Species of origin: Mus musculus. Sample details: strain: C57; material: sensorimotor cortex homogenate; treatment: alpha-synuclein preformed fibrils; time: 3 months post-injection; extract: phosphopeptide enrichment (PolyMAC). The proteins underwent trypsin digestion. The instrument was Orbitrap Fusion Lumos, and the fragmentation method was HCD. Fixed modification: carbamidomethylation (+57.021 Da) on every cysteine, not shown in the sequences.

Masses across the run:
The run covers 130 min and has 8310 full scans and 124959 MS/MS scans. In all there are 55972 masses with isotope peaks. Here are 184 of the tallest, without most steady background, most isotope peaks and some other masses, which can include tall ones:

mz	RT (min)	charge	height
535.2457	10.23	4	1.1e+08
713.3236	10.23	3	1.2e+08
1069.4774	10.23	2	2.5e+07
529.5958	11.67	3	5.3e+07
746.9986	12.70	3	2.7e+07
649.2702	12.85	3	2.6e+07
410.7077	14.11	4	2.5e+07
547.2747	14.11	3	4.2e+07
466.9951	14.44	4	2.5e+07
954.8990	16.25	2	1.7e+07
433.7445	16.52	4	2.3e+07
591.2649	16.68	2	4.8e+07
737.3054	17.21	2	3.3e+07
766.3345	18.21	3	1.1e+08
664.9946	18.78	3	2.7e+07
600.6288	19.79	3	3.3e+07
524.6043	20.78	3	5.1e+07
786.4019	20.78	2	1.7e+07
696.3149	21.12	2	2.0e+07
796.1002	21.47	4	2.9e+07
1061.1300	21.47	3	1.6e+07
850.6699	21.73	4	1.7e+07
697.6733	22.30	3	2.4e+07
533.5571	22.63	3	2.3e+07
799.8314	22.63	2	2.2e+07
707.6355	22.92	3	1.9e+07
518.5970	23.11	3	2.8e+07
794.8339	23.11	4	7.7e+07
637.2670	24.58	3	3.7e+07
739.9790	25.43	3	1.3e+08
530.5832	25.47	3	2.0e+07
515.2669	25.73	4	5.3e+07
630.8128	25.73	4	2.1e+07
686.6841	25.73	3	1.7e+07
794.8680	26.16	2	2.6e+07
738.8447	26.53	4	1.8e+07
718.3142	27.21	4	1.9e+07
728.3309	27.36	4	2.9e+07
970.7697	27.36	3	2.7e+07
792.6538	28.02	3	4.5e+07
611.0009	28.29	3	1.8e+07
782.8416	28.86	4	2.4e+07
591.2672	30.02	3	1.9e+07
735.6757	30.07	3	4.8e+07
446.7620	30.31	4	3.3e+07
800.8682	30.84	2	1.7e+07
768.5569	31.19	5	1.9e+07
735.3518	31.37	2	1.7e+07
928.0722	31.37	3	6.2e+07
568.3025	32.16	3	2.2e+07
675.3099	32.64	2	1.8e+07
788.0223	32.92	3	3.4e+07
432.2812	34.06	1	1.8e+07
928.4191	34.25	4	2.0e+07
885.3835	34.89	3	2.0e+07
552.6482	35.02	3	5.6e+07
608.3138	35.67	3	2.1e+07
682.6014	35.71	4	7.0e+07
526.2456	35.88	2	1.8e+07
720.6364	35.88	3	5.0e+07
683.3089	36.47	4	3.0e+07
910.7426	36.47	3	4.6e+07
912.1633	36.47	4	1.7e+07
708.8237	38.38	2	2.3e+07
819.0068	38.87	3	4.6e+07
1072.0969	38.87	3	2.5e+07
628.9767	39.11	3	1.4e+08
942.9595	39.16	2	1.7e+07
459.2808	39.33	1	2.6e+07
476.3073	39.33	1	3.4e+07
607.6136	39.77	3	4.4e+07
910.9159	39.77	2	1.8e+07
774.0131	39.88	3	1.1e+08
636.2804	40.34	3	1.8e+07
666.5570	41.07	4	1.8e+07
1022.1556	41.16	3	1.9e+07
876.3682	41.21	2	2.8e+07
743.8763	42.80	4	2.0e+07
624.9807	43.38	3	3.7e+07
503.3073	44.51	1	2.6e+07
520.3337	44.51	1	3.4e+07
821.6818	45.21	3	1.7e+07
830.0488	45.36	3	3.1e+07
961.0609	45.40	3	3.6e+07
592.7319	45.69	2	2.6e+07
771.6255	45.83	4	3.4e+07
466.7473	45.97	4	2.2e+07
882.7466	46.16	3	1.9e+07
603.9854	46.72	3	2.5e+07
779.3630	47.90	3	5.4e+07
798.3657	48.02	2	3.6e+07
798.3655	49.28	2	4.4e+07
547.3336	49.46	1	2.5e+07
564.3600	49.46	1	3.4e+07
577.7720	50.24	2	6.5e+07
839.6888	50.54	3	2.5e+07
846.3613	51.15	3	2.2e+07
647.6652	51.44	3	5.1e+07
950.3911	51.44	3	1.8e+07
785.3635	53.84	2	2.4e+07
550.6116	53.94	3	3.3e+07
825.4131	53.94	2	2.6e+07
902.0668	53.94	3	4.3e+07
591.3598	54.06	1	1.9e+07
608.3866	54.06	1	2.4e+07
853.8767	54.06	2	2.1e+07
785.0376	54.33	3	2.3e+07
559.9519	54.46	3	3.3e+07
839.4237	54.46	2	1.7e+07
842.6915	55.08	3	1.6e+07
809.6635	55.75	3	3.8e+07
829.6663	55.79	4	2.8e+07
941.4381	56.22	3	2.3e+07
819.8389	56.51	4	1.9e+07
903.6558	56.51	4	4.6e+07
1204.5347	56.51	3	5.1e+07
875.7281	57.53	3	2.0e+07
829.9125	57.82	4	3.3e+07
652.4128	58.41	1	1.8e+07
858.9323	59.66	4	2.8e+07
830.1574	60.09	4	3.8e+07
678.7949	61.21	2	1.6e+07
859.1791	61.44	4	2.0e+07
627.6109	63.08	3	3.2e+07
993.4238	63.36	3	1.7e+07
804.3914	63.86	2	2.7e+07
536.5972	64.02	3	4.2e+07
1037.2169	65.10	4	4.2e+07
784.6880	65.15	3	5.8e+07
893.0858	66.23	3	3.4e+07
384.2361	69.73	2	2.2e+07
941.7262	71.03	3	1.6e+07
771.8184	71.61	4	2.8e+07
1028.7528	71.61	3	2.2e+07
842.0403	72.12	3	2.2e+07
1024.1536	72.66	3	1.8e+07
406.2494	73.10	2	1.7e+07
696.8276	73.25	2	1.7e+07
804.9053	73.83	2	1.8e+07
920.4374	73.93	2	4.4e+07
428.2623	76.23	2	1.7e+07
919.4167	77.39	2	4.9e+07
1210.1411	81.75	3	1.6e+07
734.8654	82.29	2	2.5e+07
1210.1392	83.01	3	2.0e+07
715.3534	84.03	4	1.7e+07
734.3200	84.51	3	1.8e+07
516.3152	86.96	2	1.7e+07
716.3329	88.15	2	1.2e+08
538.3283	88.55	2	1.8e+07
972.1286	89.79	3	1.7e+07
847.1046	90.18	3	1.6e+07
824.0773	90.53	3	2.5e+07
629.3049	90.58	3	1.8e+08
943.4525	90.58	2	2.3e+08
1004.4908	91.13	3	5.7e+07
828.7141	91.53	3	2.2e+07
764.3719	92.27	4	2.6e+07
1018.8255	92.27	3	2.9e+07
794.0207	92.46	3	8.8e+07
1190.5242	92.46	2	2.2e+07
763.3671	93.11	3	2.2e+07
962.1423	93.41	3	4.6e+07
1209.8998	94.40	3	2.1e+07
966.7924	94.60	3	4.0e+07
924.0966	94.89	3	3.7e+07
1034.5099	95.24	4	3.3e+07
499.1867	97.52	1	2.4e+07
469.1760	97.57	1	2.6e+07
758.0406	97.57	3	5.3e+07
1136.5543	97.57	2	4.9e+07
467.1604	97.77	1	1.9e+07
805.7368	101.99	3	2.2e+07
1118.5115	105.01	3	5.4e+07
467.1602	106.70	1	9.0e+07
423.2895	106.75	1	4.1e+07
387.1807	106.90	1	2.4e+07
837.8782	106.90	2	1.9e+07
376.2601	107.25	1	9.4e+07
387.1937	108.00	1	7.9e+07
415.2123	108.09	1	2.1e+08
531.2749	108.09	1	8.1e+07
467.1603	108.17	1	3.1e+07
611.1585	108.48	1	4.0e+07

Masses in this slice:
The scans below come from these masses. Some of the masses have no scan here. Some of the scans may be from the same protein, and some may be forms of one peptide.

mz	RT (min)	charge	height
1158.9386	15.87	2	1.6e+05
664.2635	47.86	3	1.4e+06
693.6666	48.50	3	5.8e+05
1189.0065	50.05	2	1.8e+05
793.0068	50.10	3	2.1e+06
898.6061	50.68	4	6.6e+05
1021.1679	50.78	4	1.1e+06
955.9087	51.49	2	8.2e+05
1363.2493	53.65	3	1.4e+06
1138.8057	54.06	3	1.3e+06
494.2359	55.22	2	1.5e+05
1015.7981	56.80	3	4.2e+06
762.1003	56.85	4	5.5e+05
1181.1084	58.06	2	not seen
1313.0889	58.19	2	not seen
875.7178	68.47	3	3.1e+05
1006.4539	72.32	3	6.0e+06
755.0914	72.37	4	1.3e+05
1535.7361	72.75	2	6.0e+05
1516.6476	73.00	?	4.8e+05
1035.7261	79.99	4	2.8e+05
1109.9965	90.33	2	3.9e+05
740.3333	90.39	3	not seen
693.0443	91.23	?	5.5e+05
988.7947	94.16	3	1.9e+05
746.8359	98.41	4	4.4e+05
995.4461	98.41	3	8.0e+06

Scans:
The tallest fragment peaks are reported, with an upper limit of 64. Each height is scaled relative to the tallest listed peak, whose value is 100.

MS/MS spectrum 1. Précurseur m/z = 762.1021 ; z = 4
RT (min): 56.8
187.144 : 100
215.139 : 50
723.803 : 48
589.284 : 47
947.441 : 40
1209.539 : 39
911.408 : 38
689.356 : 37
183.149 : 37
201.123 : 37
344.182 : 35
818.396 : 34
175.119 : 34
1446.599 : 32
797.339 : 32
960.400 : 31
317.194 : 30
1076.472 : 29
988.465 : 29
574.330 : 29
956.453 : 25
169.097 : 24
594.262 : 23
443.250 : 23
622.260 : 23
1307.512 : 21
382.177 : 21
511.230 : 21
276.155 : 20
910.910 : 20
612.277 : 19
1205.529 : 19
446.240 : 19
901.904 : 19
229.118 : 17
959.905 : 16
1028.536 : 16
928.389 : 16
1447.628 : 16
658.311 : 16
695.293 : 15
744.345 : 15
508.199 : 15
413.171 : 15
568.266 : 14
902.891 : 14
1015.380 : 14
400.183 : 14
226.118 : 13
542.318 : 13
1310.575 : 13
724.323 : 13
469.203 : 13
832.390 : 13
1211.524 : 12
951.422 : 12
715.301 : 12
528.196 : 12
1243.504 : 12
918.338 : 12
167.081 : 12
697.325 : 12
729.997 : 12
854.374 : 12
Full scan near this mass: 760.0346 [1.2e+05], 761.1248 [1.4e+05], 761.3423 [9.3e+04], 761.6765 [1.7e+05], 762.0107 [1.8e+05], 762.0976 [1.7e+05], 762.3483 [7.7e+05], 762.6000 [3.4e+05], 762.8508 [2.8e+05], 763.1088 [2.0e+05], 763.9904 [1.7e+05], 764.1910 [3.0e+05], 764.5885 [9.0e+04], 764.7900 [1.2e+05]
Annotated peaks:
| m/z | ion |
|---|---|
| 276.155 | y2 +EK |
| 589.284 | y5 +PTD |
| 1307.512 | y10 |
| 959.905 | y17²⁺ |
| 215.139 | b2 +TL |
| 344.182 | b3 +E |
| 443.250 | b4 +V |
| 542.318 | b5 +V |
| 1028.536 | b10 |
| 658.311 | y6-H3PO4 |
| 1209.539 | y10-H3PO4 |
| 724.323 | y12-H3PO4²⁺ |
| 910.910 | y17-H3PO4²⁺ |
| 187.144 | a2 |
| 400.183 | int(SPSQ) |
| 911.408 | y17-H3PO4²⁺+i |
| 960.400 | y17²⁺+i |
Candidate: TLEVVSPSQSVTGSAGHTPYYQS(ph)PTDEK [probable]
From: Microtubule-associated protein 1B (Map1b, P14873)

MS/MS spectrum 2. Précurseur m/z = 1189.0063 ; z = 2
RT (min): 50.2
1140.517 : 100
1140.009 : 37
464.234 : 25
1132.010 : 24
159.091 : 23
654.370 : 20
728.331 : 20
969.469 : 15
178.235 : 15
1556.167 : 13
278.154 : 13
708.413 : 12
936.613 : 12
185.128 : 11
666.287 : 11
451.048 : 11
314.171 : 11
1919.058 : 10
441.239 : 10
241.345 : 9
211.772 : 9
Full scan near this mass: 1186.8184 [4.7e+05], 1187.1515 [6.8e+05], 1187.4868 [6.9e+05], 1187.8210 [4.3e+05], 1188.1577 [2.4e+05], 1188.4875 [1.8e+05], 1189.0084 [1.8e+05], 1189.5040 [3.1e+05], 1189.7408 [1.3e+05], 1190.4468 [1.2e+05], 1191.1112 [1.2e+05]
Annotated peaks:
| m/z | ion |
|---|---|
| 278.154 | y2 +MK |
| 464.234 | y3 +W |
| 666.287 | y5 +SD |
| 185.128 | b2 +IA |
| 314.171 | b3 +E |
| 1140.009 | p-H3PO4²⁺ |
| 159.091 | imm(W) |
Candidate: IAELEEERS(ph)QGSTSNSDWMK [outside chance]; or IAELEEERSQGS(ph)TSNSDWMK [outside chance]; or IAELEEERSQGSTS(ph)NSDWMK [outside chance]; or IAELEEERSQGST(ph)SNSDWMK [outside chance]
Positional isomers that this scan does not fully resolve.
From: Microtubule-associated protein 1B (Map1b, P14873)

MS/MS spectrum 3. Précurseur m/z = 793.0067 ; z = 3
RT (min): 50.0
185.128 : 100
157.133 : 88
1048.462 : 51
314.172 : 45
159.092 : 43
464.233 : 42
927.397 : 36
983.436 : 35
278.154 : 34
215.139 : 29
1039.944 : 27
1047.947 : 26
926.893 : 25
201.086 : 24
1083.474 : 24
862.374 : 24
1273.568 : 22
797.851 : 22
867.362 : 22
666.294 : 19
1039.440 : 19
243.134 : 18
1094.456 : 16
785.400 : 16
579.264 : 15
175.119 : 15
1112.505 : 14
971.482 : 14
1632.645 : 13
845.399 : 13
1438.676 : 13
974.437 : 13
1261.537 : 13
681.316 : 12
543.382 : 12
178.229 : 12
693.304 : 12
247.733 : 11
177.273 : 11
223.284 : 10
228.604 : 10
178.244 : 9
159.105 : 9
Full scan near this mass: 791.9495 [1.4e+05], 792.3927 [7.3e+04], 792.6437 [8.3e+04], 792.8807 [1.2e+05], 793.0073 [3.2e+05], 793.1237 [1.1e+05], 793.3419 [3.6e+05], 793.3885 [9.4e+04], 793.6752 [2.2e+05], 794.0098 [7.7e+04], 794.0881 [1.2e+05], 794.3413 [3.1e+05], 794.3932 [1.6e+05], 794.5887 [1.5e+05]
Annotated peaks:
| m/z | ion |
|---|---|
| 278.154 | y2 +MK |
| 464.233 | y3 +W |
| 579.264 | y4 +D |
| 666.294 | y5 +S |
| 867.362 | y7 +SN |
| 185.128 | b2 +IA |
| 314.172 | b3 +E |
| 1094.456 | y10-H3PO4 |
| 797.851 | y14-H3PO4²⁺ |
| 862.374 | y15-H3PO4²⁺ |
| 926.893 | y16-H3PO4²⁺ |
| 983.436 | y17-H3PO4²⁺ |
| 1047.947 | y18-H3PO4²⁺ |
| 1083.474 | y19-H3PO4²⁺ |
| 157.133 | a2 |
| 201.086 | int(AE) |
| 215.139 | int(EL-CO) |
| 243.134 | int(EL) |
| 159.092 | imm(W) |
| 927.397 | y16-H3PO4²⁺+i |
Candidate: IAELEEERSQGS(ph)TSNSDWMK [uncertain]; or IAELEEERSQGST(ph)SNSDWMK [outside chance]; or IAELEEERS(ph)QGSTSNSDWMK [outside chance]
Positional isomers that this scan does not fully resolve.
From: Microtubule-associated protein 1B (Map1b, P14873)

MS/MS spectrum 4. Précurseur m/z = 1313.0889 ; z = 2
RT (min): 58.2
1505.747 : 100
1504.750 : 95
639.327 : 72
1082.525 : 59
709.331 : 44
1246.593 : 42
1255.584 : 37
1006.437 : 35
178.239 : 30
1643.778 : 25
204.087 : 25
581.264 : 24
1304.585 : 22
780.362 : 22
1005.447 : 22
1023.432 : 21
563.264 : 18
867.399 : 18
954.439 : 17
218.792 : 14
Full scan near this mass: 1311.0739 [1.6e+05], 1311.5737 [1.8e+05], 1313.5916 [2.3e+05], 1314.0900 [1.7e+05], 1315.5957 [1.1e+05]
Annotated peaks:
| m/z | ion |
|---|---|
| 639.327 | y5 |
| 1082.525 | y10 |
| 1504.750 | y14 |
| 581.264 | b6 |
| 709.331 | b7 +Q |
| 780.362 | b8 +A |
| 867.399 | b9 +S |
| 954.439 | b10 +S |
| 563.264 | b6-H2O |
| 1023.432 | b11-H3PO4 |
| 1304.585 | p-NH3²⁺ |
| 1505.747 | y14+i |
Candidate: ETAAAHQASSS(ph)PPIDAATAEPYGFR [favoured]; or ETAAAHQASS(ph)SPPIDAATAEPYGFR [outside chance]
Positional isomers that this scan does not fully resolve.
From: Microtubule-associated protein 1B (Map1b, P14873)

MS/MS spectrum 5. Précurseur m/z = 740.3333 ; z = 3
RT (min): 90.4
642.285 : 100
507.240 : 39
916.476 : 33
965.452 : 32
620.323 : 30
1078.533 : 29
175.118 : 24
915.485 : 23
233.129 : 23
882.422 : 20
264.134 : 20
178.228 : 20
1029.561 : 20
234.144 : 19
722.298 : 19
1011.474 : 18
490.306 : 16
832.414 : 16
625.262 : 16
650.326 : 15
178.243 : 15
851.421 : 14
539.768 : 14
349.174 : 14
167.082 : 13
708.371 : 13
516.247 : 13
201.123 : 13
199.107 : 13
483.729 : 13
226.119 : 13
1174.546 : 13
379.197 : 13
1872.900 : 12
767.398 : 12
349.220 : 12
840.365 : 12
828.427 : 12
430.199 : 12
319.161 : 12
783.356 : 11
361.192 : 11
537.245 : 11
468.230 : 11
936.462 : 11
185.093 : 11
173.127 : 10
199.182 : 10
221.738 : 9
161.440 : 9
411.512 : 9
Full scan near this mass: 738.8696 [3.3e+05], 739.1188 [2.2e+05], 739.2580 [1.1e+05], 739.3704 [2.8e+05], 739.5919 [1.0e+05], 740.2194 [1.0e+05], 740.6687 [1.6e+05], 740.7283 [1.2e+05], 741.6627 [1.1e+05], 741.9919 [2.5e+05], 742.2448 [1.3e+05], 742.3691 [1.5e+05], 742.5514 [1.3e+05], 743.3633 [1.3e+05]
Annotated peaks:
| m/z | ion |
|---|---|
| 234.144 | y2 +SK |
| 349.174 | y3 +D |
| 507.240 | y5 +SA |
| 620.323 | y6 +L |
| 767.398 | y7 +F |
| 882.422 | y8 +D |
| 1011.474 | y9 +E |
| 1174.546 | y10 +Y |
| 167.082 | b2-H3PO4 |
| 264.134 | b3-H3PO4 |
| 490.306 | b5-H3PO4 |
Candidate: S(ph)PPLLGSESPYEDFLSADSK [uncertain]; or SPPLLGSES(ph)PYEDFLSADSK [uncertain]; or SPPLLGS(ph)ESPYEDFLSADSK [outside chance]
Positional isomers that this scan does not fully resolve.
From: Microtubule-associated protein 1B (Map1b, P14873)

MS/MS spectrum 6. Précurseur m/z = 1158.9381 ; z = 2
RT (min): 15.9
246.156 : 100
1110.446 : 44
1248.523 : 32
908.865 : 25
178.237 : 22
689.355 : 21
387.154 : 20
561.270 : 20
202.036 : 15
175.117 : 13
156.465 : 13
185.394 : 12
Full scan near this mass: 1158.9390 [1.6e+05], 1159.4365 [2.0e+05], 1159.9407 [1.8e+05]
Annotated peaks:
| m/z | ion |
|---|---|
| 175.117 | y1 +R |
| 246.156 | y2 +A |
| 561.270 | y5 +AED |
| 689.355 | y6 +K |
| 1248.523 | y11 |
| 387.154 | b4 |
Candidate: GEAEQS(ph)EEEGEEEDKAEDAR [probable]
From: Microtubule-associated protein 1B (Map1b, P14873)

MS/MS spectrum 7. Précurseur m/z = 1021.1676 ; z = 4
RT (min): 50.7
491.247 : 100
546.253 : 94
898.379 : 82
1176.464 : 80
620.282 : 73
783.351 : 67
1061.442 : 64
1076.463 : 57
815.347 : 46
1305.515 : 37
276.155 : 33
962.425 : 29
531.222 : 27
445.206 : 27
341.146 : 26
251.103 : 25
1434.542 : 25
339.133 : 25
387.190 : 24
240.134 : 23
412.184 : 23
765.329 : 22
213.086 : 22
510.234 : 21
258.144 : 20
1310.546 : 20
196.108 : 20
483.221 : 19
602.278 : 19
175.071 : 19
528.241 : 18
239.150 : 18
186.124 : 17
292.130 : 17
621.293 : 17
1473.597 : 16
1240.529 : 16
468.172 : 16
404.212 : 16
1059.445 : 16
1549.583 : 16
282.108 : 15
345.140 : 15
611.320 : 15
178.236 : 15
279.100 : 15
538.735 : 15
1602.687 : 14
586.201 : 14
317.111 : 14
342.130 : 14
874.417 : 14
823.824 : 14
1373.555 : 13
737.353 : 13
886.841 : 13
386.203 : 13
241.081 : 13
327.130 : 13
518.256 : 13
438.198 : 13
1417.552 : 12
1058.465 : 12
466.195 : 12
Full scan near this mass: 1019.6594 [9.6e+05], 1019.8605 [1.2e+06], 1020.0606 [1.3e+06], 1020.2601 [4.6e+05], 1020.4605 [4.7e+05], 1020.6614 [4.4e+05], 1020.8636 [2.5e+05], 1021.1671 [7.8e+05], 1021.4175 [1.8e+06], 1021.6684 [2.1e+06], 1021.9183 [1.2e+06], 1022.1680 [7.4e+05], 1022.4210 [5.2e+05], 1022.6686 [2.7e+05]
Annotated peaks:
| m/z | ion |
|---|---|
| 276.155 | y2 +EK |
| 404.212 | y3 +Q |
| 491.247 | y4 +S |
| 620.282 | y5 +E |
| 783.351 | y6 +Y |
| 898.379 | y7 +D |
| 1061.442 | y8 +Y |
| 531.222 | y8²⁺ |
| 1176.464 | y9 +D |
| 1305.515 | y10 +E |
| 1434.542 | y11 +E |
| 1549.583 | y12 +D |
| 823.824 | y13²⁺ +P |
| 317.111 | b4 |
| 445.206 | b5 +K |
| 546.253 | b6 +T |
| 815.347 | b9 +PGD |
| 962.425 | b10 +F |
| 1076.463 | b11 +N |
| 538.735 | b11²⁺ |
| 1310.546 | b13 +YA |
| 258.144 | y2-H2O |
| 386.203 | y3-H2O |
| 387.190 | y3-NH3 |
| 602.278 | y5-H2O |
| 765.329 | y6-H2O |
| 1417.552 | y11-NH3 |
| 886.841 | y15-H3PO4²⁺ |
| 528.241 | b6-H2O |
| 1058.465 | b11-H2O |
| 1059.445 | b11-NH3 |
| 175.071 | a2 |
| 518.256 | a6 |
| 186.124 | int(GK) |
| 213.086 | int(PD) |
| 251.103 | int(DY-CO) |
| 279.100 | int(DY) |
| 292.130 | int(YQ) |
| 327.130 | int(ESQ-H2O) |
| 341.146 | int(PEN) |
| 342.130 | int(PDE) |
| 345.140 | int(ESQ) |
| 412.184 | int(PENA) |
| 483.221 | int(PENAA) |
| 586.201 | int(PDEED) |
Candidate: DSGGKTPGDFNYAYQKPENAAGS(ph)PDEEDYDYESQEK [secure]
From: Microtubule-associated protein 1B (Map1b, P14873)

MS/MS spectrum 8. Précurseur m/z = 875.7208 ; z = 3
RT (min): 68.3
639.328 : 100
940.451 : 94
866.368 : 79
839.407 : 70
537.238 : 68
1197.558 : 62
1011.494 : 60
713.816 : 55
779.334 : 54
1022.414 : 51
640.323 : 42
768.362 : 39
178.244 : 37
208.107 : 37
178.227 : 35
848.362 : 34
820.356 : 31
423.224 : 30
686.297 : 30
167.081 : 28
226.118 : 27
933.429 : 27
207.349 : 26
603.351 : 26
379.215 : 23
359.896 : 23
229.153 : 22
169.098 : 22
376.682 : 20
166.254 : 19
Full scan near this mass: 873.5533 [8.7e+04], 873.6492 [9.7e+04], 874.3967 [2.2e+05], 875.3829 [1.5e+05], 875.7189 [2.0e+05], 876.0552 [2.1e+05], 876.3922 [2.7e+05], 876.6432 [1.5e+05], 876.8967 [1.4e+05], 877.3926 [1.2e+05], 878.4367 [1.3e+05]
Annotated peaks:
| m/z | ion |
|---|---|
| 639.328 | y5 |
| 839.407 | y7 +AE |
| 940.451 | y8 +T |
| 1011.494 | y9 +A |
| 1197.558 | y11 +DA |
| 423.224 | int(PPID) |
Candidate: ET(ph)AAAHQASSSPPIDAATAEPYGFR [uncertain]; or ETAAAHQASSS(ph)PPIDAATAEPYGFR [outside chance]; or ETAAAHQASS(ph)SPPIDAATAEPYGFR [outside chance]; or ETAAAHQAS(ph)SSPPIDAATAEPYGFR [outside chance]
Positional isomers that this scan does not fully resolve.
From: Microtubule-associated protein 1B (Map1b, P14873)

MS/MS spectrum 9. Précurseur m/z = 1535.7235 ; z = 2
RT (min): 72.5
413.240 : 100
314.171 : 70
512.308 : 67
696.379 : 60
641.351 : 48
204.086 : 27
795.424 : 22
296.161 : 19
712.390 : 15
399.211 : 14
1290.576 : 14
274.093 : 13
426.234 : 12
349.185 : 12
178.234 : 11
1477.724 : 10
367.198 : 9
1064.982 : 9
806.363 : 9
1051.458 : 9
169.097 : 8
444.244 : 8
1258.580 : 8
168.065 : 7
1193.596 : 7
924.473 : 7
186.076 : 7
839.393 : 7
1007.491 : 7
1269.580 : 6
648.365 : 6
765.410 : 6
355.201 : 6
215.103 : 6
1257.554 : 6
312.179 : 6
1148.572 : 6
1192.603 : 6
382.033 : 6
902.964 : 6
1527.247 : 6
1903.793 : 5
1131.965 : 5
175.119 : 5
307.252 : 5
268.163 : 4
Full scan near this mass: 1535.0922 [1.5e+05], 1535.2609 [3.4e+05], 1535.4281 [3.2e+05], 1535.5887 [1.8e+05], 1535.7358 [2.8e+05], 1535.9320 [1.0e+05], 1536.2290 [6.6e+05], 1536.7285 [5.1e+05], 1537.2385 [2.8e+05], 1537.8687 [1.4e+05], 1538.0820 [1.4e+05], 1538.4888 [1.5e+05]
Annotated peaks:
| m/z | ion |
|---|---|
| 175.119 | y1 +R |
| 312.179 | y2 +H |
| 399.211 | y3 +S |
| 696.379 | y6 +PSL |
| 1051.458 | y9 +STS(ph) |
| 1290.576 | y12 +PAA |
| 1064.982 | y21²⁺ |
| 215.103 | b2 +(ac)-AT |
| 314.171 | b3 +V |
| 413.240 | b4 +V |
| 512.308 | b5 +V |
| 641.351 | b6 +E |
| 712.390 | b7 +A |
| 1192.603 | y12-H3PO4 |
| 296.161 | b3-H2O |
| 795.424 | b8-H2O |
| 924.473 | b9-H2O |
| 169.097 | int(PA) |
| 1193.596 | y12-H3PO4+i |
Candidate: (ac)-ATVVVEATEPEPSGSIGNPAASTS(ph)PSLSHR [probable]
From: Microtubule-associated protein 1B (Map1b, P14873)

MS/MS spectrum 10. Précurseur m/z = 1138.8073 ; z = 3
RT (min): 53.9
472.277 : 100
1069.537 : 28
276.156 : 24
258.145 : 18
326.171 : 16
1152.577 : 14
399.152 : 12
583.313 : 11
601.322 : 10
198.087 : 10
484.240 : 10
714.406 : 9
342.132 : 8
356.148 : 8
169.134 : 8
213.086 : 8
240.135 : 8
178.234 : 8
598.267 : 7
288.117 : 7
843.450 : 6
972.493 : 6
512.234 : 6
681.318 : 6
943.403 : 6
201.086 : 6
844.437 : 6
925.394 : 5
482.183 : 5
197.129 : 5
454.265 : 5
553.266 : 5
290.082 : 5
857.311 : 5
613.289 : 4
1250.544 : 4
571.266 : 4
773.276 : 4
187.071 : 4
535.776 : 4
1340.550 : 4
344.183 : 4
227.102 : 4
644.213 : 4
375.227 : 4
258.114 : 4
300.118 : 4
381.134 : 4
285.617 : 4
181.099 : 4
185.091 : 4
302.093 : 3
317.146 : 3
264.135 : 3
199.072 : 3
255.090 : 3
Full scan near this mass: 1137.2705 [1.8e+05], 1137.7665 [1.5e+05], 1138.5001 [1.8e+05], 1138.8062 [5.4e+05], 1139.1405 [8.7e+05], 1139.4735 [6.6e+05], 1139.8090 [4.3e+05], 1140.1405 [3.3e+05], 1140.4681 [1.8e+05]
Annotated peaks:
| m/z | ion |
|---|---|
| 276.156 | y2 +EK |
| 375.227 | y3 +V |
| 472.277 | y4 +P |
| 601.322 | y5 +E |
| 714.406 | y6 +L |
| 843.450 | y7 +E |
| 972.493 | y8 +E |
| 1069.537 | y9 +P |
| 943.403 | b10 |
| 258.145 | y2-H2O |
| 454.265 | y4-H2O |
| 583.313 | y5-H2O |
| 1152.577 | y10-H3PO4 |
| 198.087 | b3-H2O |
| 925.394 | b10-H2O |
| 169.134 | int(PV-CO) |
| 185.091 | int(SP) |
| 187.071 | int(EG) |
| 197.129 | int(PV) |
| 201.086 | int(AE) |
| 213.086 | int(PD) |
| 227.102 | int(PE) |
| 288.117 | int(SAE) |
| 290.082 | int(EC) |
| 300.118 | int(SPD) |
| 326.171 | int(EPV) |
| 342.132 | int(PDE) |
| 356.148 | int(PEE) |
| 399.152 | int(PDEG) |
| 512.234 | int(PDEGI) |
| 613.289 | int(PDEGIT) |
Candidate: GSAESPDEGITTTEGEGECEQT(ph)PEELEPVEK [probable]
From: Microtubule-associated protein 1B (Map1b, P14873)

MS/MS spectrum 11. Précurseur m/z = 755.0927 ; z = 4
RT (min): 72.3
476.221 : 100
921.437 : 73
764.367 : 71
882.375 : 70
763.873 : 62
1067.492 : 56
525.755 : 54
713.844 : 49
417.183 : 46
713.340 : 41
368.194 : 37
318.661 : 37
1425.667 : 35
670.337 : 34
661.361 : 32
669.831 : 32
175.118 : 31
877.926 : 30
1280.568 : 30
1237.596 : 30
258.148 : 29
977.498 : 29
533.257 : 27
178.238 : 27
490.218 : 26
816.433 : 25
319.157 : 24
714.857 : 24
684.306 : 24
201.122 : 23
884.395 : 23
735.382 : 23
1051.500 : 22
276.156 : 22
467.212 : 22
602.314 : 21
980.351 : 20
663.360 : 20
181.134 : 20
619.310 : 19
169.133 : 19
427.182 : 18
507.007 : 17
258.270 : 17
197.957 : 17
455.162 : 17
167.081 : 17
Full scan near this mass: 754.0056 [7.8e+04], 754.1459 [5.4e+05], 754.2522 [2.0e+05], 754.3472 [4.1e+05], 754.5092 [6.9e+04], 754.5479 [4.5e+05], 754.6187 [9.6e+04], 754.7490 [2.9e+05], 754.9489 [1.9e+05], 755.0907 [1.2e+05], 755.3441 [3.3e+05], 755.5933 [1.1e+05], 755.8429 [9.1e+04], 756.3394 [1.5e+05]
Annotated peaks:
| m/z | ion |
|---|---|
| 276.156 | y2 +EK |
| 533.257 | y4 +QE |
| 661.361 | y5 +K |
| 1067.492 | y8 +YQD |
| 1237.596 | y10 +GL |
| 619.310 | y10²⁺ |
| 669.831 | y11²⁺ +T |
| 1425.667 | y12 +S |
| 713.340 | y12²⁺ |
| 763.873 | y13²⁺ +T |
| 877.926 | y15²⁺ +DL |
| 921.437 | y16²⁺ +S |
| 684.306 | b6 |
| 980.351 | b8 +ES(ph) |
| 258.148 | y2-H2O |
| 882.375 | b8-H3PO4 |
| 490.218 | b9-H3PO4²⁺ |
| 1280.568 | b12-H3PO4 |
| 670.337 | y11²⁺+i |
| 713.844 | y12²⁺+i |
| 764.367 | y13²⁺+i |
Candidate: (pyro)-QGFPDRES(ph)PVSDLTSTGLYQDKQEEK [secure]
From: Microtubule-associated protein 1B (Map1b, P14873)

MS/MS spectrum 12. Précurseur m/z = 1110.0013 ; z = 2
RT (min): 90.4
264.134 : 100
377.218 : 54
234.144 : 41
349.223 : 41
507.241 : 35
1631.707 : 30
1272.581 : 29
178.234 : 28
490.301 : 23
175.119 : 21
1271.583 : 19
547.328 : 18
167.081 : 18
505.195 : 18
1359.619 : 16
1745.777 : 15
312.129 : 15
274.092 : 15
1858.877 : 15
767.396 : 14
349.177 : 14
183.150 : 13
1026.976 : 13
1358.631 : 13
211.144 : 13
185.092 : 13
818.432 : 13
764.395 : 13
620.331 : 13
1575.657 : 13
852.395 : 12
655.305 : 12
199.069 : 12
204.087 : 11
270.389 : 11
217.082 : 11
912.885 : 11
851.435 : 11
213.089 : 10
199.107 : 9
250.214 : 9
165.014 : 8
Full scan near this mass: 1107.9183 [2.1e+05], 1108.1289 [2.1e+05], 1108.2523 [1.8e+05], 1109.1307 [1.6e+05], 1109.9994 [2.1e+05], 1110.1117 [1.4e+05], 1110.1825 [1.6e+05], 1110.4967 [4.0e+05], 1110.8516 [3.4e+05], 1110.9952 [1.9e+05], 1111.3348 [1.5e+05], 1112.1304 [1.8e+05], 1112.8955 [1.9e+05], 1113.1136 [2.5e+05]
Annotated peaks:
| m/z | ion |
|---|---|
| 234.144 | y2 +SK |
| 349.177 | y3 +D |
| 507.241 | y5 +SA |
| 620.331 | y6 +L |
| 767.396 | y7 +F |
| 1271.583 | y11 |
| 1358.631 | y12 +S |
| 1631.707 | y15 +GSE |
| 167.081 | b2-H3PO4 |
| 264.134 | b3-H3PO4 |
| 377.218 | b4-H3PO4 |
| 490.301 | b5-H3PO4 |
| 547.328 | b6-H3PO4 |
| 183.150 | int(PL-CO) |
| 185.092 | int(SP) |
| 211.144 | int(PL) |
| 217.082 | int(SE) |
| 505.195 | int(PYED) |
| 1272.581 | y11+i |
Candidate: S(ph)PPLLGSESPYEDFLSADSK [probable]
From: Microtubule-associated protein 1B (Map1b, P14873)

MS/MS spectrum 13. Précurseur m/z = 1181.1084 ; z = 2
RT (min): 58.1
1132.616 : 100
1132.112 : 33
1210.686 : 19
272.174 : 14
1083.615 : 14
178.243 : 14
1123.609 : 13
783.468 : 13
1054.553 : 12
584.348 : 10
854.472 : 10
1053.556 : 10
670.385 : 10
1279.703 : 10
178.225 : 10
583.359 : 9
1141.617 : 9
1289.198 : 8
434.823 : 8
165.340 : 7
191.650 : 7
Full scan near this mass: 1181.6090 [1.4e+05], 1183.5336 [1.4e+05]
Annotated peaks:
| m/z | ion |
|---|---|
| 272.174 | y2 +PR |
| 583.359 | y5 +PLT |
| 670.385 | y6 +S |
| 783.468 | y7 +I |
| 1210.686 | y11 |
| 1279.703 | y12-H3PO4 |
| 1053.556 | b10-H3PO4 |
| 1132.112 | p-H3PO4²⁺ |
| 1054.553 | b10-H3PO4+i |
Candidate: VQSLEGEKLS(ph)PKSDISPLTPR [probable]
From: Microtubule-associated protein 1B (Map1b, P14873)

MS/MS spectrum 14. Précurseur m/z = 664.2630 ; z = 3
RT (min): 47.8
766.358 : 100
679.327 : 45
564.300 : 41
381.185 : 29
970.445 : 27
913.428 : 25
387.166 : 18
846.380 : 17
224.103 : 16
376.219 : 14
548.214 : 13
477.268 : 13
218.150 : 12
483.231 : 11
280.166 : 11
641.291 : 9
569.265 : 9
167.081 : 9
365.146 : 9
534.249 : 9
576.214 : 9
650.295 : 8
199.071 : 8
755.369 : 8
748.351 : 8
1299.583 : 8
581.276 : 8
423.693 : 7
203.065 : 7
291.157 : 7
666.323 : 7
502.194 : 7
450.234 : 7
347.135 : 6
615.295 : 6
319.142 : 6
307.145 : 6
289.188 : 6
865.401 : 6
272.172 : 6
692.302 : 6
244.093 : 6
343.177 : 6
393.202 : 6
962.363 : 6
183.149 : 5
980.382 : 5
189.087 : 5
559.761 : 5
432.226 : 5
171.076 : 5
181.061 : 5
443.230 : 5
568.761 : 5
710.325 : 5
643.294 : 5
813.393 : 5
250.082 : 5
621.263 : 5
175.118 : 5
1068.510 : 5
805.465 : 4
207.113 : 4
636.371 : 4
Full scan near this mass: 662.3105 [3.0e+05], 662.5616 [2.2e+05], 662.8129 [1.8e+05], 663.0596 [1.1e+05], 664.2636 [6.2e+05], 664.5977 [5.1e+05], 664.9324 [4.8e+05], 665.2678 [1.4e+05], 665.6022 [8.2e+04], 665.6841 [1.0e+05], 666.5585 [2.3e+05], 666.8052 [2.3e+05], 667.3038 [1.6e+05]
Annotated peaks:
| m/z | ion |
|---|---|
| 218.150 | y2 +AK |
| 289.188 | y3 +A |
| 376.219 | y4 +S |
| 477.268 | y5 +T |
| 564.300 | y6 +S |
| 679.327 | y7 +D |
| 766.358 | y8 +S |
| 913.428 | y9 +F |
| 970.445 | y10 +G |
| 534.249 | y11²⁺ +P |
| 748.351 | y8-H2O |
| 568.761 | y12-H3PO4²⁺ |
| 1299.583 | y13-H3PO4 |
| 650.295 | y13-H3PO4²⁺ |
| 755.369 | y15-H3PO4²⁺ |
| 199.071 | b2-H2O |
| 980.382 | b9-H3PO4 |
| 189.087 | a2 |
| 203.065 | int(SD) |
Candidate: ESS(ph)PLYS(ph)PGFSDSTSAAK [favoured]; or ES(ph)SPLYS(ph)PGFSDSTSAAK [outside chance]
Positional isomers that this scan does not fully resolve.
From: Microtubule-associated protein 1B (Map1b, P14873)

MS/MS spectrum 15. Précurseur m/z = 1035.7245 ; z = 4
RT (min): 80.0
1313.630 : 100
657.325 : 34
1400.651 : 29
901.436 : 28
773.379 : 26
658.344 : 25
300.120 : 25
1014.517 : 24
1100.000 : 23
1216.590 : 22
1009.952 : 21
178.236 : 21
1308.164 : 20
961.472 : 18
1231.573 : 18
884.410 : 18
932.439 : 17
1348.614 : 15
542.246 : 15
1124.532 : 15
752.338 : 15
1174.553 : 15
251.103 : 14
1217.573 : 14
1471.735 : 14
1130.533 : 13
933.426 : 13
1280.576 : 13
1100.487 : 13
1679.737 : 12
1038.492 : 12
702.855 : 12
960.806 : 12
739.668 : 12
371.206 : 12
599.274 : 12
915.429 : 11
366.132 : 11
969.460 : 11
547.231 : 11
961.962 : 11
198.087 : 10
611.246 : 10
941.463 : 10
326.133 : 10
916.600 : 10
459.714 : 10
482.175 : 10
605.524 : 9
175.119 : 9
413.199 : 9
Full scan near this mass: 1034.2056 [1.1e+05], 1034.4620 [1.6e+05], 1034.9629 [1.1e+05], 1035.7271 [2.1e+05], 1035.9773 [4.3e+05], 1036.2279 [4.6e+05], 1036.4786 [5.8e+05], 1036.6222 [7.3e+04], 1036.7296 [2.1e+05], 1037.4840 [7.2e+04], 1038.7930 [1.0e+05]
Annotated peaks:
| m/z | ion |
|---|---|
| 371.206 | y3 +SHK |
| 658.344 | y6 +SSL |
| 773.379 | y7 +D |
| 901.436 | y8 +Q |
| 1014.517 | y9 +I |
| 1216.590 | y11 +SD |
| 1313.630 | y12 +P |
| 657.325 | y12²⁺ |
| 1400.651 | y13 +S |
| 933.426 | b9 |
| 932.439 | b17²⁺ |
| 1231.573 | b23²⁺ |
| 884.410 | y8-NH3 |
| 198.087 | b2-H2O |
| 547.231 | b5-H2O |
| 915.429 | b9-H2O |
| 752.338 | b14-NH3²⁺ |
| 969.460 | b19-H3PO4²⁺ |
| 1009.952 | b19-NH3²⁺ |
| 1280.576 | b24-NH3²⁺ |
| 251.103 | int(YS) |
| 300.120 | int(SPD) |
| 366.132 | int(DYS) |
| 413.199 | int(PSDI) |
| 542.246 | int(PTEVD) |
Candidate: QSPDHPTLGAS(ph)VLHITEN(deam)GPTEVDYSPSDIQDSSLSHK [uncertain]; or QS(ph)PDHPTLGASVLHITENGPTEVDYSPSDIQDSSLSHK picked at isotope +1 [uncertain]
From: Microtubule-associated protein 1B (Map1b, P14873), if the peptide is right

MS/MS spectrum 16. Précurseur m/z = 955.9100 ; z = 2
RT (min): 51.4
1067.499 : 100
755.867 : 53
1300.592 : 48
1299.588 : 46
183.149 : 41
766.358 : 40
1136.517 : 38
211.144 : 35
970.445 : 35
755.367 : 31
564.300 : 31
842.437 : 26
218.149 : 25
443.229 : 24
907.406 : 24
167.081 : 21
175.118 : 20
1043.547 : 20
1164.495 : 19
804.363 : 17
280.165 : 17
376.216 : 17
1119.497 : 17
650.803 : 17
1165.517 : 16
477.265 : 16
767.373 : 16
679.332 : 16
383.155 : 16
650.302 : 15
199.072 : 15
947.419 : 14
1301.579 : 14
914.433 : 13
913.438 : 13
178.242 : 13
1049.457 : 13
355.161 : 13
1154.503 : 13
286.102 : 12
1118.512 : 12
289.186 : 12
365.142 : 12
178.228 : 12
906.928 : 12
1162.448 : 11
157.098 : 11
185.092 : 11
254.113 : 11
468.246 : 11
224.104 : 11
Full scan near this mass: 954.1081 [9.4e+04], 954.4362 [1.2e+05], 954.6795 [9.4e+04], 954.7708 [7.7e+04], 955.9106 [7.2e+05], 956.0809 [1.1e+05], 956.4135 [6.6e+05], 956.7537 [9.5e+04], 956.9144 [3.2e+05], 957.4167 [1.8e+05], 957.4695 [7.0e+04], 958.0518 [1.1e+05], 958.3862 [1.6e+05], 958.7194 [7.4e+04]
Annotated peaks:
| m/z | ion |
|---|---|
| 218.149 | y2 +AK |
| 289.186 | y3 +A |
| 376.216 | y4 +S |
| 477.265 | y5 +T |
| 564.300 | y6 +S |
| 679.332 | y7 +D |
| 766.358 | y8 +S |
| 913.438 | y9 +F |
| 970.445 | y10 +G |
| 1067.499 | y11 +P |
| 804.363 | y15²⁺ |
| 1136.517 | y12-H3PO4 |
| 1299.588 | y13-H3PO4 |
| 650.302 | y13-H3PO4²⁺ |
| 755.367 | y15-H3PO4²⁺ |
| 199.072 | b2-H2O |
| 286.102 | b3-H2O |
| 383.155 | b4-H2O |
| 906.928 | p-H3PO4²⁺ |
| 157.098 | int(SP-CO) |
| 167.081 | int(SP-H2O) |
| 183.149 | int(PL-CO) |
| 185.092 | int(SP) |
| 211.144 | int(PL) |
| 650.803 | y13-H3PO4²⁺+i |
| 755.867 | y15-H3PO4²⁺+i |
| 1300.592 | y13-H3PO4+i |
Candidate: ESSPLYS(ph)PGFSDSTSAAK [secure]
From: Microtubule-associated protein 1B (Map1b, P14873)

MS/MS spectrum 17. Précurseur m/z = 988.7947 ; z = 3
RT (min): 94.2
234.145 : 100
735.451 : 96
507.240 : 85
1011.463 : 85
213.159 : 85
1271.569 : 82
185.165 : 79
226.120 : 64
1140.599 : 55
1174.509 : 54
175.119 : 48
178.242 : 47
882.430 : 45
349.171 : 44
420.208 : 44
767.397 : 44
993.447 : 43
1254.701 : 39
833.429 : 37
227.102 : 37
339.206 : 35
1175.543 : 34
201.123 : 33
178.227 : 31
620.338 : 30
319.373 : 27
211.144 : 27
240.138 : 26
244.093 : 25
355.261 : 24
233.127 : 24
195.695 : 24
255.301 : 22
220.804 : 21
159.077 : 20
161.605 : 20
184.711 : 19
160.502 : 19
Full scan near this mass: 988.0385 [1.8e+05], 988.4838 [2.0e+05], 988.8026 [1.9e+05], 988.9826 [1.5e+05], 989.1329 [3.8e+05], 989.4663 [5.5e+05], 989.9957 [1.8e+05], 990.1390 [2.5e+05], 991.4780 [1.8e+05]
Annotated peaks:
| m/z | ion |
|---|---|
| 234.145 | y2 +SK |
| 349.171 | y3 +D |
| 420.208 | y4 +A |
| 507.240 | y5 +S |
| 767.397 | y7 +FL |
| 882.430 | y8 +D |
| 1011.463 | y9 +E |
| 1174.509 | y10 +Y |
| 1271.569 | y11 +P |
| 213.159 | b2 +VL |
| 833.429 | b7 |
| 1140.599 | b10 +PPL |
| 993.447 | y9-H2O |
| 735.451 | b7-H3PO4 |
| 185.165 | a2 |
| 159.077 | int(SA) |
| 201.123 | int(LS) |
| 211.144 | int(PL) |
Candidate: VLS(ph)PLRSPPLLGSES(ph)PYEDFLSADSK [uncertain]; or VLSPLRS(ph)PPLLGSES(ph)PYEDFLSADSK [outside chance]; or VLS(ph)PLRSPPLLGS(ph)ESPYEDFLSADSK [outside chance]; or VLSPLRS(ph)PPLLGS(ph)ESPYEDFLSADSK [outside chance]
Positional isomers that this scan does not fully resolve.
From: Microtubule-associated protein 1B (Map1b, P14873)

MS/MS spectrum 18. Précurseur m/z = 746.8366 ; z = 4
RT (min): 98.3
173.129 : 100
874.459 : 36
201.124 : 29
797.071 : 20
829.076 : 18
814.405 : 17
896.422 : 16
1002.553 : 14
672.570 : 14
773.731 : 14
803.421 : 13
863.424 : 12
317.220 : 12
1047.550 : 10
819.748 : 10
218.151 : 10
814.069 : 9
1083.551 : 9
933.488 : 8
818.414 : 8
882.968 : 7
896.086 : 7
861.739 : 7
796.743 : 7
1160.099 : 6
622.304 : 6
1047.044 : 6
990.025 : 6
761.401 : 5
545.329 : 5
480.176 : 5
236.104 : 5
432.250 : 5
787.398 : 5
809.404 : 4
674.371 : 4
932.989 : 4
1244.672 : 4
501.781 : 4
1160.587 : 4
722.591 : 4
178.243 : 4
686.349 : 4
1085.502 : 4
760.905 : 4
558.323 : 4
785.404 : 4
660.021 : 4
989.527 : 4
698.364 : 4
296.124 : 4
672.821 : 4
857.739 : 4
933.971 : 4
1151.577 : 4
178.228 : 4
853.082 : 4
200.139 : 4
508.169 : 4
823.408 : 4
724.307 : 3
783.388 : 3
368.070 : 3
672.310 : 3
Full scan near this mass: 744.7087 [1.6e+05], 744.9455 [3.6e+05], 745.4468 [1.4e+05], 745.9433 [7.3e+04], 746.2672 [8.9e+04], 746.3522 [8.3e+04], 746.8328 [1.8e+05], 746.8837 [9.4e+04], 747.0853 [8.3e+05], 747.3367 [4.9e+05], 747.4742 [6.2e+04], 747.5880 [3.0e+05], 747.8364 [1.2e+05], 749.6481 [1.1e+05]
Annotated peaks:
| m/z | ion |
|---|---|
| 218.151 | y2 +AK |
| 317.220 | y3 +V |
| 432.250 | y4 +D |
| 545.329 | y5 +I |
| 674.371 | y6 +E |
| 803.421 | y7 +E |
| 874.459 | y8 +A |
| 1002.553 | y9 +K |
| 501.781 | y9²⁺ |
| 558.323 | y10²⁺ +L |
| 1244.672 | y11 +E |
| 760.905 | y13²⁺ +FE |
| 818.414 | y14²⁺ +D |
| 932.989 | y16²⁺ +TK |
| 989.527 | y17²⁺ +L |
| 660.021 | y17³⁺ |
| 1047.044 | y18²⁺ +D |
| 698.364 | y18³⁺ |
| 1160.099 | y20²⁺ +PE |
| 773.731 | y20³⁺ |
| 201.124 | b2 +SL |
| 200.139 | y2-H2O |
| 785.404 | y7-H2O |
| 809.404 | y14-H2O²⁺ |
| 1151.577 | y20-NH3²⁺ |
| 173.129 | a2 |
| 761.401 | y13²⁺+i |
| 933.488 | y16²⁺+i |
| 990.025 | y17²⁺+i |
| 1047.550 | y18²⁺+i |
Candidate: SLMS(ph)S(ph)PEDLTKDFEELKAEEIDVAK [probable]
From: Microtubule-associated protein 1B (Map1b, P14873)

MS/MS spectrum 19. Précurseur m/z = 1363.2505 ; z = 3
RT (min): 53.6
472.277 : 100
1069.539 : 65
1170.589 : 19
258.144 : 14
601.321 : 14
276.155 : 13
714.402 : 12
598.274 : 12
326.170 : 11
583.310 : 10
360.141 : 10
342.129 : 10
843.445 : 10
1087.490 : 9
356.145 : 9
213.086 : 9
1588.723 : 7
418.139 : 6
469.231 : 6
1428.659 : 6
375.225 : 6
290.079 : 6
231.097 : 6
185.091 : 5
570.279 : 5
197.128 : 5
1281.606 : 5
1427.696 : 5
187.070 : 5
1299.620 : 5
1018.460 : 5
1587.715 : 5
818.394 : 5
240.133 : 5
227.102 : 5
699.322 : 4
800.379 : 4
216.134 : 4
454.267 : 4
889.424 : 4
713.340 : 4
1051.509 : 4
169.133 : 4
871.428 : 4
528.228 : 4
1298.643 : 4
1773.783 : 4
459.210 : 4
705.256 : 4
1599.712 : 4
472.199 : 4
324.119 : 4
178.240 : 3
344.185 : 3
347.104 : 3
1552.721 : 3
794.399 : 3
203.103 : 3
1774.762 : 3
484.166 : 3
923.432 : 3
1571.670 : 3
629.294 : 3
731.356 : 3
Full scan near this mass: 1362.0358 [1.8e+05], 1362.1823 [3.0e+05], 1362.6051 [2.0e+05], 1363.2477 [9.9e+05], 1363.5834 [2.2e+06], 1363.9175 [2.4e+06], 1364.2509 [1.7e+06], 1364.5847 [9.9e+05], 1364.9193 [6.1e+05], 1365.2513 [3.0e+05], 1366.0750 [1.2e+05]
Relative to scan 10, the neutral mass is about 673.33 Da heavier. The peaks in common include that scan's y2, y3, y4, y5, y6, y7 and y9.
Annotated peaks:
| m/z | ion |
|---|---|
| 276.155 | y2 +EK |
| 375.225 | y3 +V |
| 472.277 | y4 +P |
| 601.321 | y5 +E |
| 714.402 | y6 +L |
| 843.445 | y7 +E |
| 1069.539 | y9 +PE |
| 1170.589 | y10 +T |
| 1298.643 | y11 +Q |
| 1427.696 | y12 +E |
| 1587.715 | y13 +C |
| 1773.783 | y15 +GE |
| 231.097 | b2 +ET |
| 360.141 | b3 +E |
| 459.210 | b4 +V |
| 731.356 | b7 +SKG |
| 818.394 | b8 +S |
| 889.424 | b9 +A |
| 1018.460 | b10 +E |
| 258.144 | y2-H2O |
| 454.267 | y4-H2O |
| 583.310 | y5-H2O |
| 213.086 | b2-H2O |
| 342.129 | b3-H2O |
| 528.228 | b5-H2O |
| 713.340 | b7-H2O |
| 800.379 | b8-H2O |
| 1087.490 | b11-H3PO4 |
| 203.103 | a2 |
| 169.133 | int(PV-CO) |
| 187.070 | int(EG) |
| 197.128 | int(PV) |
| 216.134 | int(SK) |
| 227.102 | int(PE) |
| 290.079 | int(EC) |
| 326.170 | int(EPV) |
| 347.104 | int(GEC) |
| 356.145 | int(PEE) |
| 418.139 | int(CEQ) |
| 469.231 | int(PEEL) |
| 598.274 | int(PEELE) |
| 1588.723 | y13+i |
Candidate: ETEVSKGSAES(ph)PDEGITTTEGEGECEQTPEELEPVEK [favoured]; or ETEVSKGSAESPDEGITTT(ph)EGEGECEQTPEELEPVEK [outside chance]; or ETEVSKGSAESPDEGIT(ph)TTEGEGECEQTPEELEPVEK [outside chance]; or ETEVSKGSAESPDEGITT(ph)TEGEGECEQTPEELEPVEK [outside chance]
Positional isomers that this scan does not fully resolve.
From: Microtubule-associated protein 1B (Map1b, P14873)

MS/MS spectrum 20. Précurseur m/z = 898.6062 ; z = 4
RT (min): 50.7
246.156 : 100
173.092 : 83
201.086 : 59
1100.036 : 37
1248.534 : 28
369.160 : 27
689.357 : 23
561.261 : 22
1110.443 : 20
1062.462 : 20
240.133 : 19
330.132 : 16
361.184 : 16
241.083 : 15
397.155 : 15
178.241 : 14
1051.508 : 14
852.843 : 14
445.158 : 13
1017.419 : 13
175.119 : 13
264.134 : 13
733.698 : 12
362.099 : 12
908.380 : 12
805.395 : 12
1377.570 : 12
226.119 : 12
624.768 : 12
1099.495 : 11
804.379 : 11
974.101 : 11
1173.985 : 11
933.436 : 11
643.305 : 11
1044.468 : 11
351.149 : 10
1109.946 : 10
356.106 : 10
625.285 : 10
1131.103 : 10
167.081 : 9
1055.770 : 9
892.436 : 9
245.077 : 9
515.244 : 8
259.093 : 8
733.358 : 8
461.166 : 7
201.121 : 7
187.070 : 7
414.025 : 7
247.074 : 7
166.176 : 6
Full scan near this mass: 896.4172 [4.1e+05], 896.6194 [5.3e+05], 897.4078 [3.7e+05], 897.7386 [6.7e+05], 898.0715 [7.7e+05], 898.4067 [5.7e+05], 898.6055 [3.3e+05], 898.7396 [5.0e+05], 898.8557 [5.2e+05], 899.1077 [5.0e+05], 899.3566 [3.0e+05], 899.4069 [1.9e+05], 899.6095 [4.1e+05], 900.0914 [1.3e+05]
Compared with scan 6, the neutral mass is about 1274.53 Da heavier. The peaks in common include scan 6's y1, y2, y5, y6 and y11.
Annotated peaks:
| m/z | ion |
|---|---|
| 175.119 | y1 +R |
| 246.156 | y2 +A |
| 361.184 | y3 +D |
| 561.261 | y5 +AE |
| 689.357 | y6 +K |
| 804.379 | y7 +D |
| 933.436 | y8 +E |
| 1062.462 | y9 +E |
| 1248.534 | y11 +GE |
| 624.768 | y11²⁺ |
| 1377.570 | y12 +E |
| 1131.103 | y29³⁺ |
| 201.086 | b2 +AE |
| 330.132 | b3 +E |
| 445.158 | b4 +D |
| 1044.468 | y9-H2O |
| 852.843 | y15-H3PO4²⁺ |
| 1109.946 | y20-H3PO4²⁺ |
| 1173.985 | y21-H3PO4²⁺ |
| 173.092 | a2 |
| 187.070 | int(GE) |
| 241.083 | int(EE-H2O) |
| 245.077 | int(ED) |
| 247.074 | int(DM) |
| 259.093 | int(EE) |
| 362.099 | int(DMD) |
| 461.166 | int(MDDV) |
| 1110.443 | y20-H3PO4²⁺+i |
Candidate: AEEDMDDVLEKGEAEQS(ph)EEEGEEEDKAEDAR [secure]
From: Microtubule-associated protein 1B (Map1b, P14873)

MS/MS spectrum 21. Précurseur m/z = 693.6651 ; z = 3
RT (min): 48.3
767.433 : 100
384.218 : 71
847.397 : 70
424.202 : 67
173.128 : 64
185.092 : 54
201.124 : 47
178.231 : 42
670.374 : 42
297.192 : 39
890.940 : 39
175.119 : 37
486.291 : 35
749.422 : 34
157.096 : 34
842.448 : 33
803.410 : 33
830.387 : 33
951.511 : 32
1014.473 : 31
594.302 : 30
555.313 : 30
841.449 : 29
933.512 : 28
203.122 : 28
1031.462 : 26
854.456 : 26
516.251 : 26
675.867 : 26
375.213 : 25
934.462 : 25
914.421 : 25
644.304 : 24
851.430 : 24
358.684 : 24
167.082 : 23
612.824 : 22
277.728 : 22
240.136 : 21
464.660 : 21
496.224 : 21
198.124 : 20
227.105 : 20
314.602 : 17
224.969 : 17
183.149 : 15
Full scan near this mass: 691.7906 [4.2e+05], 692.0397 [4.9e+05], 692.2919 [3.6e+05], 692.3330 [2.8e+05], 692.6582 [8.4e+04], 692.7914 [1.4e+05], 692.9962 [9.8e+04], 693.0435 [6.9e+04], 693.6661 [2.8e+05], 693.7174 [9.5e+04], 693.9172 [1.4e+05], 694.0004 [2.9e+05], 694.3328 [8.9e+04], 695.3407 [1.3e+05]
Annotated peaks:
| m/z | ion |
|---|---|
| 486.291 | y4 |
| 670.374 | y6 +PS |
| 767.433 | y7 +P |
| 384.218 | y7²⁺ |
| 854.456 | y8 +S |
| 951.511 | y9 +P |
| 201.124 | b2 +LS |
| 555.313 | y5-H2O |
| 749.422 | y7-H2O |
| 375.213 | y7-H2O²⁺ |
| 933.512 | y9-H2O |
| 890.940 | y17-H3PO4²⁺ |
| 934.462 | y18-H3PO4²⁺ |
| 830.387 | b8-H2O |
| 173.128 | a2 |
| 157.096 | int(SP-CO) |
| 167.082 | int(SP-H2O) |
| 185.092 | int(SP) |
| 297.192 | int(PAK) |
Candidate: LSPAKS(ph)PSLS(ph)PSPPSPIEK [uncertain]; or LSPAKS(ph)PS(ph)LSPSPPSPIEK [outside chance]; or LSPAKSPS(ph)LS(ph)PSPPSPIEK [outside chance]
Positional isomers that this scan does not fully resolve.
From: Microtubule-associated protein 1B (Map1b, P14873)

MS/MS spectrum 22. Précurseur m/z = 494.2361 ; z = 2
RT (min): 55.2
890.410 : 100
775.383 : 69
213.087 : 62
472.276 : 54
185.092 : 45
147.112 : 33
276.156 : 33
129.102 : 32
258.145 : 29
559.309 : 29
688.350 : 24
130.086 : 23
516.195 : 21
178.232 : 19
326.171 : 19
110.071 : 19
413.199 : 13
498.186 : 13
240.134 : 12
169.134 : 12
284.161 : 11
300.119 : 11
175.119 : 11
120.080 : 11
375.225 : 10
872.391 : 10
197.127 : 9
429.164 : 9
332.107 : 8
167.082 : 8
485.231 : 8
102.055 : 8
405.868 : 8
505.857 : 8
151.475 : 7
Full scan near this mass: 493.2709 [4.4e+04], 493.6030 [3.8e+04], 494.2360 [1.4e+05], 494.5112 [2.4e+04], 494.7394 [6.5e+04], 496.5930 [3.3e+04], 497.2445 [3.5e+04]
Annotated peaks:
| m/z | ion |
|---|---|
| 147.112 | y1 +K |
| 276.156 | y2 +E |
| 375.225 | y3 +V |
| 472.276 | y4 +P |
| 559.309 | y5 +S |
| 688.350 | y6 +E |
| 775.383 | y7 +S |
| 890.410 | y8 +D |
| 213.087 | b2 +PD |
| 300.119 | b3 +S |
| 429.164 | b4 +E |
| 516.195 | b5 +S |
| 129.102 | y1-H2O |
| 130.086 | y1-NH3 |
| 258.145 | y2-H2O |
| 872.391 | y8-H2O |
| 498.186 | b5-H2O |
| 185.092 | a2 |
| 485.231 | p-H2O²⁺ |
| 169.134 | int(PV-CO) |
| 197.127 | int(PV) |
| 284.161 | int(SPV) |
| 326.171 | int(PVE) |
| 332.107 | int(DSE) |
| 102.055 | imm(E) |
Candidate: PDSESPVEK [secure]
From: Microtubule-associated protein 1B (Map1b, P14873)

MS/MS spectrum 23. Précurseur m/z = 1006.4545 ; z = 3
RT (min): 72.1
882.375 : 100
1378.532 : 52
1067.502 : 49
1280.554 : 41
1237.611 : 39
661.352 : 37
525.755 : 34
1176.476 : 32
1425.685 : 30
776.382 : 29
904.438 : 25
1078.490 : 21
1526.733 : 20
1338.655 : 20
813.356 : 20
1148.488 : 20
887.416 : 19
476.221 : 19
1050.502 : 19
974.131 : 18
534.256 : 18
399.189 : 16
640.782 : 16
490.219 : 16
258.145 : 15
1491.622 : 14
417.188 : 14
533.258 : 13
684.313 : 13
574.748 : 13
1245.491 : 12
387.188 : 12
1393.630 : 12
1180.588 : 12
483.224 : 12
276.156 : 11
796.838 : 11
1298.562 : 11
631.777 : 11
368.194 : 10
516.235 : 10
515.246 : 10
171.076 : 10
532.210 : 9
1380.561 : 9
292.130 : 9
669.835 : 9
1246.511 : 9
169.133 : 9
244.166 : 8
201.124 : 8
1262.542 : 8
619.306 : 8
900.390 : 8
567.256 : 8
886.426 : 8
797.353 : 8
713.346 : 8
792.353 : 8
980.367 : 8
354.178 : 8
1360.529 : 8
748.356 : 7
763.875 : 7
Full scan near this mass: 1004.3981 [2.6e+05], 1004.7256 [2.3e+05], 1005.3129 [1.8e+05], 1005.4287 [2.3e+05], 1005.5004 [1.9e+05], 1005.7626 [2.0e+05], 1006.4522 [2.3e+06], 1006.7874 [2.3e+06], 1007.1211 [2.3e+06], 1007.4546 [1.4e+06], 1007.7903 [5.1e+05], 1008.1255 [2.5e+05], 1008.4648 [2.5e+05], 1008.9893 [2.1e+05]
Same neutral mass as scan 11, in a different charge state and at about the same time. The peaks in common include scan 11's y5, y8, y10, y10²⁺, y11²⁺, y12, y12²⁺ and y13²⁺.
Annotated peaks:
| m/z | ion |
|---|---|
| 276.156 | y2 +EK |
| 533.258 | y4 +QE |
| 661.352 | y5 +K |
| 776.382 | y6 +D |
| 904.438 | y7 +Q |
| 1067.502 | y8 +Y |
| 534.256 | y8²⁺ |
| 1180.588 | y9 +L |
| 1237.611 | y10 +G |
| 619.306 | y10²⁺ |
| 1338.655 | y11 +T |
| 669.835 | y11²⁺ |
| 1425.685 | y12 +S |
| 713.346 | y12²⁺ |
| 1526.733 | y13 +T |
| 763.875 | y13²⁺ |
| 684.313 | b6 |
| 813.356 | b7 +E |
| 1176.476 | b10 +S(ph)PV |
| 1378.532 | b12 +SD |
| 1491.622 | b13 +L |
| 796.838 | b14²⁺ +T |
| 258.145 | y2-H2O |
| 387.188 | y3-H2O |
| 515.246 | y4-H2O |
| 516.235 | y4-NH3 |
| 886.426 | y7-H2O |
| 887.416 | y7-NH3 |
| 882.375 | b8-H3PO4 |
| 490.219 | b9-H3PO4²⁺ |
| 1078.490 | b10-H3PO4 |
| 1245.491 | b11-H2O |
| 1280.554 | b12-H3PO4 |
| 1360.529 | b12-H2O |
| 640.782 | b12-H3PO4²⁺ |
| 1393.630 | b13-H3PO4 |
| 1298.562 | b23-NH3²⁺ |
| 1148.488 | a10 |
| 292.130 | int(YQ) |
| 399.189 | int(PVSD) |
Candidate: (pyro)-QGFPDRES(ph)PVSDLTSTGLYQDKQEEK [secure]
From: Microtubule-associated protein 1B (Map1b, P14873)

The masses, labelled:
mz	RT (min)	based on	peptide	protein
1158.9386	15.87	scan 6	GEAEQS(ph)EEEGEEEDKAEDAR	Map1b
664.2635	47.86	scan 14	ESS(ph)PLYS(ph)PGFSDSTSAAK (site uncertain)	Map1b
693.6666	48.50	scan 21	LSPAKS(ph)PSLS(ph)PSPPSPIEK (site uncertain)	Map1b
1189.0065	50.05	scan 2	IAELEEERS(ph)QGSTSNSDWMK (site uncertain)	Map1b
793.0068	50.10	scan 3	IAELEEERSQGS(ph)TSNSDWMK (site uncertain)	Map1b
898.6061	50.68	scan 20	AEEDMDDVLEKGEAEQS(ph)EEEGEEEDKAEDAR	Map1b
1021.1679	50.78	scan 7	DSGGKTPGDFNYAYQKPENAAGS(ph)PDEEDYDYESQEK	Map1b
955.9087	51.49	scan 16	ESSPLYS(ph)PGFSDSTSAAK	Map1b
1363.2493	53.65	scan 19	ETEVSKGSAES(ph)PDEGITTTEGEGECEQTPEELEPVEK (site uncertain)	Map1b
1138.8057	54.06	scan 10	GSAESPDEGITTTEGEGECEQT(ph)PEELEPVEK	Map1b
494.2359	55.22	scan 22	PDSESPVEK	Map1b
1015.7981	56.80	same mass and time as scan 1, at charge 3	TLEVVSPSQSVTGSAGHTPYYQS(ph)PTDEK	Map1b
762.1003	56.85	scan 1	TLEVVSPSQSVTGSAGHTPYYQS(ph)PTDEK	Map1b
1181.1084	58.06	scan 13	VQSLEGEKLS(ph)PKSDISPLTPR	Map1b
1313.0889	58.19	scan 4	ETAAAHQASSS(ph)PPIDAATAEPYGFR (site uncertain)	Map1b
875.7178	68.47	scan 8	ET(ph)AAAHQASSSPPIDAATAEPYGFR (site uncertain)	Map1b
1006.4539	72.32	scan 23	(pyro)-QGFPDRES(ph)PVSDLTSTGLYQDKQEEK	Map1b
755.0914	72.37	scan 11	(pyro)-QGFPDRES(ph)PVSDLTSTGLYQDKQEEK	Map1b
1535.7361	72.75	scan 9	(ac)-ATVVVEATEPEPSGSIGNPAASTS(ph)PSLSHR	Map1b
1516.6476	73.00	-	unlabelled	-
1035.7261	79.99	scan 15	QSPDHPTLGAS(ph)VLHITEN(deam)GPTEVDYSPSDIQDSSLSHK (only a guess)	Map1b, if the peptide is right
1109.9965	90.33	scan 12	S(ph)PPLLGSESPYEDFLSADSK	Map1b
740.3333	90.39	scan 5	S(ph)PPLLGSESPYEDFLSADSK (site uncertain)	Map1b
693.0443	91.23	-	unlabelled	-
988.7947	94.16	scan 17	VLS(ph)PLRSPPLLGSES(ph)PYEDFLSADSK (site uncertain)	Map1b
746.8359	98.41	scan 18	SLMS(ph)S(ph)PEDLTKDFEELKAEEIDVAK	Map1b
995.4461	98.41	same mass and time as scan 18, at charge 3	SLMS(ph)S(ph)PEDLTKDFEELKAEEIDVAK	Map1b

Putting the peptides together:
- Scans 1, 2, 3, 4, 5, 6, 7, 8, 9, 10, 11, 12, 13, 14, 16, 17, 18, 19, 20, 21, 22 and 23: 17 peptides of Microtubule-associated protein 1B (Map1b, P14873). These scans cover residues 2-31, 328-347, 825-849, 878-914, 997-1027, 1246-1264, 1312-1339, 1380-1414, 1431-1456, 1766-1829 and 1855-1890 of its 2464 residues. Scan 15 may belong here too.